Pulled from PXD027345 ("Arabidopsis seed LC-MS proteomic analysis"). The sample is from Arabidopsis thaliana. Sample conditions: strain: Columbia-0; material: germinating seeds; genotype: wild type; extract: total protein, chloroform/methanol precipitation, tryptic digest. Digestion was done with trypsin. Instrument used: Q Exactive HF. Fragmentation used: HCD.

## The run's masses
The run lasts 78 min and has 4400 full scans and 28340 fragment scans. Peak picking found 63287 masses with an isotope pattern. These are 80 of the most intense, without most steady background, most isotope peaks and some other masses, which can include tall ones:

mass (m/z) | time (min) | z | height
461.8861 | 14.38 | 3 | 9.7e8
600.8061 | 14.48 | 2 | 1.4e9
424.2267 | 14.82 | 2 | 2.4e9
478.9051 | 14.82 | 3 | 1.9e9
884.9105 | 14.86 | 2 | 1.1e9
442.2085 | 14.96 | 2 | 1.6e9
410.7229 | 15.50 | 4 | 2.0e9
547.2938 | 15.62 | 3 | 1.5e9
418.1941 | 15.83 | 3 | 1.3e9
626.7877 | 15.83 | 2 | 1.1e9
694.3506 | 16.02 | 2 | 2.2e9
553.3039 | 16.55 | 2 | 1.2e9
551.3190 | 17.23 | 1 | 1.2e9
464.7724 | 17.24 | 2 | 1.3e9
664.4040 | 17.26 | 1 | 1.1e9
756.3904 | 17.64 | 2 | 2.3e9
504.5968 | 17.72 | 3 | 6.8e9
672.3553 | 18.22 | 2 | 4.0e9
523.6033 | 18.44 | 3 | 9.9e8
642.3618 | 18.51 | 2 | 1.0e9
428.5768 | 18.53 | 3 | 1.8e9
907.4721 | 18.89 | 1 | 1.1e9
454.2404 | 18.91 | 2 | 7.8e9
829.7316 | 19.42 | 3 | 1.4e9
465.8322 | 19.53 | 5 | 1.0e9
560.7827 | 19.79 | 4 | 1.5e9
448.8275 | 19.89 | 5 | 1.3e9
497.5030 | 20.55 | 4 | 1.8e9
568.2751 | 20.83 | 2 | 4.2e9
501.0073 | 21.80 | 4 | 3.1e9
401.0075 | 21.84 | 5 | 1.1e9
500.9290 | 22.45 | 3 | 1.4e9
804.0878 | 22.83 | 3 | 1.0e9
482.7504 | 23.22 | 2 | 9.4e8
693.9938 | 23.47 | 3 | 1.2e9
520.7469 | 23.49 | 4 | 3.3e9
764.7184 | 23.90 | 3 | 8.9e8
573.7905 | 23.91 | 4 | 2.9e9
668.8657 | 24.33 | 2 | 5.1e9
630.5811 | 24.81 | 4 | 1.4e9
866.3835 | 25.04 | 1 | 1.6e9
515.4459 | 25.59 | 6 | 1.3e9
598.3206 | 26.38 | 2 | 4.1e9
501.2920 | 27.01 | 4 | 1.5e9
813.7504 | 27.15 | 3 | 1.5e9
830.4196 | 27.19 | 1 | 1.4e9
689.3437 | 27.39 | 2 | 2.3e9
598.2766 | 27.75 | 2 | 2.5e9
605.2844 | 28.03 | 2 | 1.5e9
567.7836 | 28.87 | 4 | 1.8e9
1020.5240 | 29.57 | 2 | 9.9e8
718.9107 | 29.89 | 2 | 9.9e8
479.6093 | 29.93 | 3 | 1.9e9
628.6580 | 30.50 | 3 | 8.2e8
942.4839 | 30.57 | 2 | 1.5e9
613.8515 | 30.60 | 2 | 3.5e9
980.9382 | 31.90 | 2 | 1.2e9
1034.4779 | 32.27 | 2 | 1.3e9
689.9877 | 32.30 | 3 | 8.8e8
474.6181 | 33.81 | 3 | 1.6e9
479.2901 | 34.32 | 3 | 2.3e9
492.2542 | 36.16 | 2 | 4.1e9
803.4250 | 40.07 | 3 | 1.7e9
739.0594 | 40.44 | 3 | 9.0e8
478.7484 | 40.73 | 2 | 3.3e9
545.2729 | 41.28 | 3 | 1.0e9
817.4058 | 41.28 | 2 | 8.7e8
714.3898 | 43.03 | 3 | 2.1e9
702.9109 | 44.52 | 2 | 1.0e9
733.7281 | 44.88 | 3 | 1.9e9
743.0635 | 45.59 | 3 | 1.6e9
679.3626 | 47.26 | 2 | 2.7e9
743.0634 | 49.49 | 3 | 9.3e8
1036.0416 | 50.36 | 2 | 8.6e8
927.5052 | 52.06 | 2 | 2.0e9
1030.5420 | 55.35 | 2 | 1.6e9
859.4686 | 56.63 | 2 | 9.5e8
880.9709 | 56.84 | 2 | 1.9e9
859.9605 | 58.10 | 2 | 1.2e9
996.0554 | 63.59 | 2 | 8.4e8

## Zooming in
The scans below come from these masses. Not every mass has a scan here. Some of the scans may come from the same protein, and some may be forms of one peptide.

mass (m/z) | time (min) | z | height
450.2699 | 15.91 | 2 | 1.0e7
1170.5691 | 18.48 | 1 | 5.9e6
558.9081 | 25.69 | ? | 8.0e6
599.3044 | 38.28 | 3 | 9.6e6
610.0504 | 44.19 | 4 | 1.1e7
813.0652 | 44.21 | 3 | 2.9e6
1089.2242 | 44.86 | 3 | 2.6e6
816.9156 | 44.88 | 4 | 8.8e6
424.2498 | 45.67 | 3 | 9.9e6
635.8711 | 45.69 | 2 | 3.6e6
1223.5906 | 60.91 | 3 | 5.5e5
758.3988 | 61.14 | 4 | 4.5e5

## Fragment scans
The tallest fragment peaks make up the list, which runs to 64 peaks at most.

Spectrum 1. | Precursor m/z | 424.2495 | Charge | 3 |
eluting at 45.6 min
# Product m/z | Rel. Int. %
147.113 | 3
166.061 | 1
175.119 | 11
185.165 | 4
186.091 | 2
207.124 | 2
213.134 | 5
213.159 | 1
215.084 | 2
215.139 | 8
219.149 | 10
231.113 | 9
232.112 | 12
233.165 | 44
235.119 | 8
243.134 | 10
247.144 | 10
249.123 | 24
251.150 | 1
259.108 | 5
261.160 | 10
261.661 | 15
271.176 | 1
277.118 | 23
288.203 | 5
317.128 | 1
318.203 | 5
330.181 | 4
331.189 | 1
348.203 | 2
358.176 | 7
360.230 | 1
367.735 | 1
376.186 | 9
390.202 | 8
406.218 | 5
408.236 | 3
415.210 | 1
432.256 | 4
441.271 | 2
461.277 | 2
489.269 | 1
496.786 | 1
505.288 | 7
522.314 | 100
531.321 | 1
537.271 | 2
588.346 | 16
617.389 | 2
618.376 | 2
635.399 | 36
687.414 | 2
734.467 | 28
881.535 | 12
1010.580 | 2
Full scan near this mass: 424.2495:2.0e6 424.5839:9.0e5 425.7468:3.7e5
Peaks accounted for: 175.12 y1 +R; 288.20 y2 +I; 213.13 y3(2+) +H; 522.31 y4 +P; 261.66 y4(2+); 635.40 y5 +L; 318.20 y5(2+); 734.47 y6 +V; 367.74 y6(2+); 881.54 y7 +F; 441.27 y7(2+); 1010.58 y8 +E; 261.16 b2 +FL; 390.20 b3 +E; 537.27 b4 +F; 271.18 y2-17; 408.24 y3-17; 505.29 y4-17; 618.38 y5-17; 496.79 y8-18(2+); 233.17 a2; 185.17 int. VL-28; 207.12 int. PH-28; 213.16 int. VL; 215.14 int. LE-28; 219.15 int. FV-28; 235.12 int. PH; 243.13 int. LE; 247.14 int. FV; 249.12 int. EF-28; 251.15 int. HI; 259.11 int. EF-18; 277.12 int. EF; 348.20 int. LPH; 358.18 int. EFV-18; 360.23 int. FVL; 376.19 int. EFV; 489.27 int. LEFV
Proposed sequence: FLEFVLPHIR
Confidence: firm
Protein: NADPH-dependent oxidoreductase 2-alkenal reductase (AER, Q39172)

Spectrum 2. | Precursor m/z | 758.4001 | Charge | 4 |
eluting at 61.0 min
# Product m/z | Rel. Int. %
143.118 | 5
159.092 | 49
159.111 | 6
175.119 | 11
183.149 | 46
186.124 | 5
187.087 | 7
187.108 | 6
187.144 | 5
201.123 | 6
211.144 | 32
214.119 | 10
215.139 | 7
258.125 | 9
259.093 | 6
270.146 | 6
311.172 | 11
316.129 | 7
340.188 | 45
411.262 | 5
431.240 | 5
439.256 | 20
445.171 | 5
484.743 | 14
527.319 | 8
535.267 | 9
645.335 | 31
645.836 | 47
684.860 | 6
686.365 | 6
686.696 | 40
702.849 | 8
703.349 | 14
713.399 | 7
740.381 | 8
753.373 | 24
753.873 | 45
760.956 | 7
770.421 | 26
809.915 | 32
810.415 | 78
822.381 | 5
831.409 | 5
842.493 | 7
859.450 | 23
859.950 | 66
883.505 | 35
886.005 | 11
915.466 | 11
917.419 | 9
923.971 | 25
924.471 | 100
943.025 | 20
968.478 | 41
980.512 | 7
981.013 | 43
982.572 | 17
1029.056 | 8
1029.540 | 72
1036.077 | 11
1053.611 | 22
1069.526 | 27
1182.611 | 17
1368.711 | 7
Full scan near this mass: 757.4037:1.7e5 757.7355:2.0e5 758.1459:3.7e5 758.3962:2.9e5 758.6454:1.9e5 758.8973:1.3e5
Peaks accounted for: 431.24 y3 +HFK; 740.38 y6 +THA; 968.48 y8 +PM; 484.74 y8(2+); 1069.53 y9 +T; 535.27 y9(2+); 1182.61 y10 +I; 186.12 b2 +KG; 527.32 b5 +DLL; 713.40 b6 +W; 770.42 b7 +G; 883.51 b8 +I; 982.57 b9 +V; 1053.61 b10 +A; 923.97 b16(2+); 980.51 b17(2+) +I; 915.47 b16-17(2+); 411.26 int. VITP; 445.17 int. WEE; 159.09 Imm-W; 924.47 b16(2+) iso1; 981.01 b17(2+) iso1
Proposed sequence: KGDLLWGIVAWEEYSVITPMTHAHFK at M+2
Confidence: firm
Protein: NADPH-dependent oxidoreductase 2-alkenal reductase (AER, Q39172)

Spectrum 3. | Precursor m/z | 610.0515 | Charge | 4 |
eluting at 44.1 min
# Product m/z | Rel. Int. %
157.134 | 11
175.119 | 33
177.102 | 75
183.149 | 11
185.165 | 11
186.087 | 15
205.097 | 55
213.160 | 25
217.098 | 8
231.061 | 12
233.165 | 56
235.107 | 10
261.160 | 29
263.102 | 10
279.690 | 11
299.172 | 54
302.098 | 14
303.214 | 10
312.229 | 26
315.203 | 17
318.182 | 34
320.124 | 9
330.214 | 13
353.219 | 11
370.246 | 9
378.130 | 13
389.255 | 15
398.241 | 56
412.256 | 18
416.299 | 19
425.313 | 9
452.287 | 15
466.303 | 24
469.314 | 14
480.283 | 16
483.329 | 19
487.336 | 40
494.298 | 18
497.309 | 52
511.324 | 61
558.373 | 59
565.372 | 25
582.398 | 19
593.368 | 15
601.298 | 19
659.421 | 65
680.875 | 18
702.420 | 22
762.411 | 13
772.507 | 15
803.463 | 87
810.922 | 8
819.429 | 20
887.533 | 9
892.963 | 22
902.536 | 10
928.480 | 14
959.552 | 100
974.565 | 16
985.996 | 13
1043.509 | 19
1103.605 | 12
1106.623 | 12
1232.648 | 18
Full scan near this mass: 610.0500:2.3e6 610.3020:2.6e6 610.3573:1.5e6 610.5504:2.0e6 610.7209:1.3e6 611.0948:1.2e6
Peaks accounted for: 175.12 y1 +R; 303.21 y2 +K; 416.30 y3 +L; 487.34 y4 +A; 558.37 y5 +A; 279.69 y5(2+); 659.42 y6 +T; 330.21 y6(2+); 772.51 y7 +L; 887.53 y8 +D; 974.57 y9 +S; 1103.61 y10 +E; 1232.65 y11 +E; 680.88 y12(2+) +K; 762.41 y13(2+) +Y; 819.43 y14(2+) +N; 892.96 y15(2+) +F; 928.48 y16(2+) +A; 986.00 y17(2+) +D; 1043.51 y18(2+) +D; 205.10 b2 +FG; 810.92 y14-17(2+); 177.10 a2; 302.10 int. DDA; 320.12 int. GFD; 378.13 int. FDD
Proposed sequence: FGFDDAFNYKEESDLTAALKR
Confidence: firm
Protein: NADPH-dependent oxidoreductase 2-alkenal reductase (AER, Q39172)
Likely also present: LFGVTTLDVVR (2+), giving 261.16 b2; 318.18 b3; 702.42 y6; 803.46 y7; 902.54 y8; 959.55 y9; 1106.62 y10

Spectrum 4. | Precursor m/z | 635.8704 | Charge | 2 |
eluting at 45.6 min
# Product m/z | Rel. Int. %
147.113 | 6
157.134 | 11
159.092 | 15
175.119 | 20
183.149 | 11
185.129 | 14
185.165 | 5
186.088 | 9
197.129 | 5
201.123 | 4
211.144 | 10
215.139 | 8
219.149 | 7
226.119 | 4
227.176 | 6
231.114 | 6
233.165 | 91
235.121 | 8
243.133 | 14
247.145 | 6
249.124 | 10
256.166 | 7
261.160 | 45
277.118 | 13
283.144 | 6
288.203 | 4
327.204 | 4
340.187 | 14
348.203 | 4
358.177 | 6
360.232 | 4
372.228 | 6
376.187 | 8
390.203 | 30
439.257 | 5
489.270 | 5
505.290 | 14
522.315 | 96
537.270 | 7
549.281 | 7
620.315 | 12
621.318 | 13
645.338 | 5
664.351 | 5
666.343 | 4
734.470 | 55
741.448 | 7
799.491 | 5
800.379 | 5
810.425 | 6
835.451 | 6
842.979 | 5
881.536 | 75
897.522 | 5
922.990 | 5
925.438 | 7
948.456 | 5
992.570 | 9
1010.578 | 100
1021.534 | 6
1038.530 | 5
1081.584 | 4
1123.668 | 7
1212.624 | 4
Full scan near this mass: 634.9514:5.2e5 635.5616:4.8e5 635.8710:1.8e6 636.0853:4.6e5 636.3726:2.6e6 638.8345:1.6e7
The same neutral mass as scan 1, at another charge and at about the same time. Shared peaks include that scan's b3, b4, y1, y2, y4, y6, y7 and y8.
Peaks accounted for: 175.12 y1 +R; 288.20 y2 +I; 522.32 y4 +PH; 734.47 y6 +VL; 881.54 y7 +F; 1010.58 y8 +E; 1123.67 y9 +L; 261.16 b2 +FL; 390.20 b3 +E; 537.27 b4 +F; 505.29 y4-17; 992.57 y8-18; 233.17 a2; 183.15 int. LP-28; 211.14 int. LP; 215.14 int. LE-28; 219.15 int. FV-28; 235.12 int. PH; 243.13 int. LE; 247.15 int. FV; 249.12 int. EF-28; 277.12 int. EF; 348.20 int. LPH; 358.18 int. EFV-18; 360.23 int. FVL; 376.19 int. EFV; 489.27 int. LEFV
Proposed sequence: FLEFVLPHIR
Confidence: firm
Protein: NADPH-dependent oxidoreductase 2-alkenal reductase (AER, Q39172)

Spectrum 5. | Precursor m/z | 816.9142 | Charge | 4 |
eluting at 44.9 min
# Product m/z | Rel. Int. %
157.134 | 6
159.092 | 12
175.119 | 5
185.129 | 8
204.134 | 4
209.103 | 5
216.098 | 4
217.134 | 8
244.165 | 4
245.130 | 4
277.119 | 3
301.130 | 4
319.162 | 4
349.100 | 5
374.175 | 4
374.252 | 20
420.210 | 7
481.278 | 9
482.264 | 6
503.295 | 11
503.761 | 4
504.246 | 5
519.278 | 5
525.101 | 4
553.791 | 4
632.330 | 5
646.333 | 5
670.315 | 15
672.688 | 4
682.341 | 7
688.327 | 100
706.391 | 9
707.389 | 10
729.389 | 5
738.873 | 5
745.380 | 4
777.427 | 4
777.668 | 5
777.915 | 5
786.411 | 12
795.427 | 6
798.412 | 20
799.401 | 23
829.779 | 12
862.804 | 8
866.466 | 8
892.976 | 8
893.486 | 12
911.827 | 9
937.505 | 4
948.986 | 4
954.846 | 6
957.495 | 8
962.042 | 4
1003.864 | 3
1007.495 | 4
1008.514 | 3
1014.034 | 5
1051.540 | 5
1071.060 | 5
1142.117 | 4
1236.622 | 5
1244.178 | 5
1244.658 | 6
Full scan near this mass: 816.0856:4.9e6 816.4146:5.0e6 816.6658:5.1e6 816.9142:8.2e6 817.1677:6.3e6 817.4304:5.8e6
Peaks accounted for: 175.12 y1 +R; 892.98 y15(2+); 957.50 y16(2+) +E; 1014.03 y17(2+) +L; 1071.06 y18(2+) +N; 185.13 b2 +IA; 745.38 b7; 948.99 y16-17(2+); 157.13 a2
Proposed sequence: IAVC(+57.02)GMISQYNLENQEGVHNLSNIIYKR at M+1
Confidence: fair
Other contenders: IAVC(+57.02)GMISQ(+0.98)YNLENQEGVHNLSNIIYKR, speculative
A deamidated peptide is hard to tell from a heavier isotope of the unmodified one.
Protein: NADPH-dependent oxidoreductase 2-alkenal reductase (AER, Q39172) (or a close relative)

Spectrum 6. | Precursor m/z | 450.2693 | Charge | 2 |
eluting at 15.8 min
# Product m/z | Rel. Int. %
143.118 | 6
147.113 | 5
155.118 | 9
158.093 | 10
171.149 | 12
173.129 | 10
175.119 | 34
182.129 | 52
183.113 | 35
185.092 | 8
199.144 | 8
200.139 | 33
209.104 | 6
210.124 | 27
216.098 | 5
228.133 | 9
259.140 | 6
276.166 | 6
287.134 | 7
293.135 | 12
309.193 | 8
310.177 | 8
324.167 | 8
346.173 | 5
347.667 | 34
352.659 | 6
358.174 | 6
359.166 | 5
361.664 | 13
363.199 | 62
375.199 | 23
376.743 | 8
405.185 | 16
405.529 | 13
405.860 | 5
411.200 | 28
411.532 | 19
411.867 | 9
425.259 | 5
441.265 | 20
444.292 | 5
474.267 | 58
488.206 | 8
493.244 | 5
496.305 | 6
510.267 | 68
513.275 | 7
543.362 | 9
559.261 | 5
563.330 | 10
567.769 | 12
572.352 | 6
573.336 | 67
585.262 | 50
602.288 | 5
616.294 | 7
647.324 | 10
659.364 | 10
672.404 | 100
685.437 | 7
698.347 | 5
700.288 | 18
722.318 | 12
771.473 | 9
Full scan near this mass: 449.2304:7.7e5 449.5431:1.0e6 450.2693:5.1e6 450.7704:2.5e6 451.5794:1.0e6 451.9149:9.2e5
Peaks accounted for: 375.20 y3 +ARE; 474.27 y4 +V; 573.34 y5 +V; 672.40 y6 +V; 771.47 y7 +V; 228.13 b2 +QV; 376.74 b7(2+); 287.13 y2-17; 358.17 y3-17; 210.12 b2-18; 309.19 b3-18; 310.18 b3-17; 200.14 a2; 441.27 precursor-18(2+)
Proposed sequence: QVVVVARE
Confidence: firm
Protein: NADPH-dependent oxidoreductase 2-alkenal reductase (AER, Q39172)

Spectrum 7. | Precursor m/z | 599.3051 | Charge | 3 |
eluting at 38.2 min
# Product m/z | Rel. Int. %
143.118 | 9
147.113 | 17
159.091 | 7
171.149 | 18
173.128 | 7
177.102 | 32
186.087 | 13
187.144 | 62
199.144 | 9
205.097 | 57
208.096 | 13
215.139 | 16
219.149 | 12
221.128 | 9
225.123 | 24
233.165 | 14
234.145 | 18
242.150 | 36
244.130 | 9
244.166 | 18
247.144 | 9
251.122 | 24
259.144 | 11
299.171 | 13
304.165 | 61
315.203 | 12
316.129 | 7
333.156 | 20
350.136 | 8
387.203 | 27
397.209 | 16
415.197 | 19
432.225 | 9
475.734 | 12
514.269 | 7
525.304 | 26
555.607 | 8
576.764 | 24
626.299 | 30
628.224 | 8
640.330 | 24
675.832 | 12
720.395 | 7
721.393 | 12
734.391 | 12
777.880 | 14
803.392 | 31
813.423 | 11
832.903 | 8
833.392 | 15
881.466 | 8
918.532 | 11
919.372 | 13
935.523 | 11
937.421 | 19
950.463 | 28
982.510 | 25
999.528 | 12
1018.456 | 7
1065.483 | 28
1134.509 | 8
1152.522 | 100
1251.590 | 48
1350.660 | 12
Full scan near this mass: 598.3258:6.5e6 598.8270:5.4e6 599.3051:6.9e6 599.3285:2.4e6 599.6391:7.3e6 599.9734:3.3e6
Peaks accounted for: 147.11 y1 +K; 234.15 y2 +S; 397.21 y3 +Y; 525.30 y4 +K; 640.33 y5 +D; 803.39 y6 +Y; 950.46 y7 +F; 475.73 y7(2+); 1065.48 y8 +D; 1152.52 y9 +S; 576.76 y9(2+); 1251.59 y10 +V; 626.30 y10(2+); 1350.66 y11 +V; 675.83 y11(2+); 777.88 y13(2+) +GF; 242.15 b2 +IQ; 299.17 b3 +G; 1134.51 y9-18; 832.90 y14-18(2+); 833.39 y14-17(2+); 225.12 b2-17; 171.15 int. VV-28; 177.10 int. GF-28; 186.09 int. QG; 199.14 int. VV; 205.10 int. GF; 219.15 int. FV-28; 244.13 int. DK; 247.14 int. FV; 304.17 int. GFV; 333.16 int. QGF; 350.14 int. SDF; 432.23 int. QGFV
Proposed sequence: IQGFVVSDFYDKYSK
Confidence: firm
Protein: NADPH-dependent oxidoreductase 2-alkenal reductase (AER, Q39172)

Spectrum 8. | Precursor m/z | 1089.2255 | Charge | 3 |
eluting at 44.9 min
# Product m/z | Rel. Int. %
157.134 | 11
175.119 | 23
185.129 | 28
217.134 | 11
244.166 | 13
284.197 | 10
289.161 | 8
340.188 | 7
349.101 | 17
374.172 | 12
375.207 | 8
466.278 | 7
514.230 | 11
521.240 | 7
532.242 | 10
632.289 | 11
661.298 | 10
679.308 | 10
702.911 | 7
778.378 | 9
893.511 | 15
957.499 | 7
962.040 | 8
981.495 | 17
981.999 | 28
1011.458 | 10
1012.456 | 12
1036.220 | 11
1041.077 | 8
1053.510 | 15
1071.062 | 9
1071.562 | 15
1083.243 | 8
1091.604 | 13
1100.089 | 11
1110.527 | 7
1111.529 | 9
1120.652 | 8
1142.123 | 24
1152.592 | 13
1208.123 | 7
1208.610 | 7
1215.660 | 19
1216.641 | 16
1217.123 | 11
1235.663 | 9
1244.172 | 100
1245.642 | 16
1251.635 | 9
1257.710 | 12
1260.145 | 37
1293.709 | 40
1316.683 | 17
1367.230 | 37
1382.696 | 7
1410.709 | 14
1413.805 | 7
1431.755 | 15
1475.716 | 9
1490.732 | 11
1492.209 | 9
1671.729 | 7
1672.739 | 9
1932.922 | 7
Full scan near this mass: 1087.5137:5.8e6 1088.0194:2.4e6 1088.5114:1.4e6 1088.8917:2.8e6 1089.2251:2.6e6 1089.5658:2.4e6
Peaks accounted for: 175.12 y1 +R; 466.28 y3 +YK; 893.51 y7; 1120.65 y9 +NL; 1257.71 y10 +H; 1413.81 y12 +GV; 957.50 y16(2+); 1071.06 y18(2+) +NL; 1152.59 y19(2+) +Y; 1216.64 y20(2+) +Q; 1260.15 y21(2+) +S; 1316.68 y22(2+) +I; 1410.71 y24(2+) +GM; 1490.73 y25(2+) +C(+57.02); 185.13 b2 +IA; 284.20 b3 +V; 632.29 b6 +C(+57.02)GM; 1208.12 y20-17(2+); 1251.64 y21-17(2+); 157.13 a2; 349.10 int. C(+57.02)GM; 1071.56 y18(2+) iso1
Proposed sequence: IAVC(+57.02)GMISQYNLENQEGVHNLSNIIYKR at M+2
Confidence: firm
Protein: NADPH-dependent oxidoreductase 2-alkenal reductase (AER, Q39172) (or a close relative)

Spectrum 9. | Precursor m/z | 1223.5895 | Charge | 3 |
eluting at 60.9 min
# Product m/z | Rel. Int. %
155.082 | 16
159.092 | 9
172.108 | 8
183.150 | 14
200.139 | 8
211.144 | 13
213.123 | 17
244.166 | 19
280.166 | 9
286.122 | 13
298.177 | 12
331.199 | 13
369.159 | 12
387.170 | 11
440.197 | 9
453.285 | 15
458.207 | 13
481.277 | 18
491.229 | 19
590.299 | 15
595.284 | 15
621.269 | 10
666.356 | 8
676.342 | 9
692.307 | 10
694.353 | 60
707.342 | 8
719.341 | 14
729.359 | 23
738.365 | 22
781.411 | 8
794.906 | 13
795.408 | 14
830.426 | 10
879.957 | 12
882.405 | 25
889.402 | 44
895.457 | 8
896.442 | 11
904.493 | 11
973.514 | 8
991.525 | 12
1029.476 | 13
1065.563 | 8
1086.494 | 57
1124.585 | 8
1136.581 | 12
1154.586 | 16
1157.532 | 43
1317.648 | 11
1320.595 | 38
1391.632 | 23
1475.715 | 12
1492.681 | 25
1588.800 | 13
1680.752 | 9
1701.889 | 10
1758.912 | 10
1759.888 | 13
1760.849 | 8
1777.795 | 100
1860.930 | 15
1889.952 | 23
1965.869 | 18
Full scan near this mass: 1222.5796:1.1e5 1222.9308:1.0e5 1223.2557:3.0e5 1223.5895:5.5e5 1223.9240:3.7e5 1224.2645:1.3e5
Peaks accounted for: 244.17 y2 +PK; 331.20 y3 +S; 491.23 y4 +C(+57.02); 590.30 y5 +V; 719.34 y6 +E; 882.41 y7 +Y; 1029.48 y8 +F; 1086.49 y9 +G; 1157.53 y10 +A; 1320.60 y11 +Y; 1391.63 y12 +A; 1492.68 y13 +T; 1680.75 y15 +GM; 1777.80 y16 +P; 889.40 y16(2+); 1965.87 y18 +GM; 595.28 b5; 694.35 b6 +V; 904.49 b8 +PL; 991.53 b9 +S; 1154.59 b10 +Y; 1317.65 b11 +Y; 1475.72 b13 +TG; 738.37 b13(2+); 1588.80 b14 +L; 794.91 b14(2+); 1701.89 b15 +L; 1758.91 b16 +G; 879.96 b16(2+); 1889.95 b17 +M; 676.34 b6-18; 973.51 b9-18; 1136.58 b10-18; 729.36 b13-18(2+); 666.36 a6; 155.08 int. PG; 183.15 int. PL-28; 211.14 int. PL; 280.17 int. PLS-18; 286.12 int. GMP; 298.18 int. PLS; 387.17 int. PGMT; 458.21 int. PGMTA; 621.27 int. PGMTAY; 795.41 b14(2+) iso1
Proposed sequence: IQHTDVPLSYYTGLLGMPGMTAYAGFYEVC(+57.02)SPK at M+2
Confidence: firm
Protein: NADPH-dependent oxidoreductase 2-alkenal reductase (AER, Q39172) (or a close relative)

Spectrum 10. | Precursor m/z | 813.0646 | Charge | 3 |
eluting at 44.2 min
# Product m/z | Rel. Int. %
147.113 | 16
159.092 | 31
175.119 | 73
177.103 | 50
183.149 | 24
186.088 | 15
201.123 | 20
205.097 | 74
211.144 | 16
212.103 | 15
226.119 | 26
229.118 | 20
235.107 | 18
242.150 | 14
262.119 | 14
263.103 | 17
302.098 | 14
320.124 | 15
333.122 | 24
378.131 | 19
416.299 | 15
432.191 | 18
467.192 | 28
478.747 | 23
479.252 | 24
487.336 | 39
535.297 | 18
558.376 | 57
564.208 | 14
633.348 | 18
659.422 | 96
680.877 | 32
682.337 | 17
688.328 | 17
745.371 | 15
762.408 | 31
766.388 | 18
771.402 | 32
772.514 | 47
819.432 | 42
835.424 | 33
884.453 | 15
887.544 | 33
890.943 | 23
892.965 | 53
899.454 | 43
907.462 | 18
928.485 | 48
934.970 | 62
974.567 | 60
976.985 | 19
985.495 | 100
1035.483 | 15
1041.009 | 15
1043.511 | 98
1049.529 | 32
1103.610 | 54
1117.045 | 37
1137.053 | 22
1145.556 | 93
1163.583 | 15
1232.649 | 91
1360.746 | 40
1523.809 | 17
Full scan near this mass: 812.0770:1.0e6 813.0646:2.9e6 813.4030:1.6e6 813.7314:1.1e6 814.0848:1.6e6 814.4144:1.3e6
Same neutral mass as scan 3, at another charge and at about the same time. Shared peaks include that scan's y10, y11, y12(2+), y13(2+), y14(2+), y15(2+), y16(2+) and y18(2+).
Peaks accounted for: 175.12 y1 +R; 416.30 y3 +LK; 487.34 y4 +A; 558.38 y5 +A; 659.42 y6 +T; 974.57 y9 +SDL; 1103.61 y10 +E; 1232.65 y11 +E; 1360.75 y12 +K; 680.88 y12(2+); 1523.81 y13 +Y; 762.41 y13(2+); 819.43 y14(2+) +N; 892.97 y15(2+) +F; 928.49 y16(2+) +A; 1043.51 y18(2+) +DD; 1117.05 y19(2+) +F; 1145.56 y20(2+) +G; 205.10 b2 +FG; 467.19 b4 +FD; 884.45 y15-17(2+); 976.99 y17-18(2+); 1137.05 y20-17(2+); 564.21 b5-18; 177.10 a2; 201.12 int. DL-28; 229.12 int. DL; 235.11 int. FD-28; 262.12 int. FN; 263.10 int. FD; 302.10 int. DDA; 320.12 int. GFD; 378.13 int. FDD
Proposed sequence: FGFDDAFNYKEESDLTAALKR
Confidence: firm
Protein: NADPH-dependent oxidoreductase 2-alkenal reductase (AER, Q39172)

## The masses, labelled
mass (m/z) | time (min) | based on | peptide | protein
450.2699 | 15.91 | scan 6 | QVVVVARE | AER
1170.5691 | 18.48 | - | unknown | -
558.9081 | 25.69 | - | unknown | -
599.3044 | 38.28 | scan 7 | IQGFVVSDFYDKYSK | AER
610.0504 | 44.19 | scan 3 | FGFDDAFNYKEESDLTAALKR | AER
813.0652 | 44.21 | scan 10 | FGFDDAFNYKEESDLTAALKR | AER
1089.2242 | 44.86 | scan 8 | IAVC(+57.02)GMISQYNLENQEGVHNLSNIIYKR at M+2 | AER (or a close relative)
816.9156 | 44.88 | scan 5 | IAVC(+57.02)GMISQYNLENQEGVHNLSNIIYKR at M+1 (uncertain) | AER (or a close relative)
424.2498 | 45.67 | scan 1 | FLEFVLPHIR | AER
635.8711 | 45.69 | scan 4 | FLEFVLPHIR | AER
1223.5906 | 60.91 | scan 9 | IQHTDVPLSYYTGLLGMPGMTAYAGFYEVC(+57.02)SPK at M+2 | AER (or a close relative)
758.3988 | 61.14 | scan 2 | KGDLLWGIVAWEEYSVITPMTHAHFK at M+2 | AER

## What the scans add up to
- Scans 1, 2, 3, 4, 5, 6, 7, 8, 9 and 10: 7 peptides of NADPH-dependent oxidoreductase 2-alkenal reductase (AER, Q39172). These scans cover residues 96-154, 200-220, 251-278, 281-305 and 338-345 of its 345 residues. 2 of the peptides could also come from a close relative.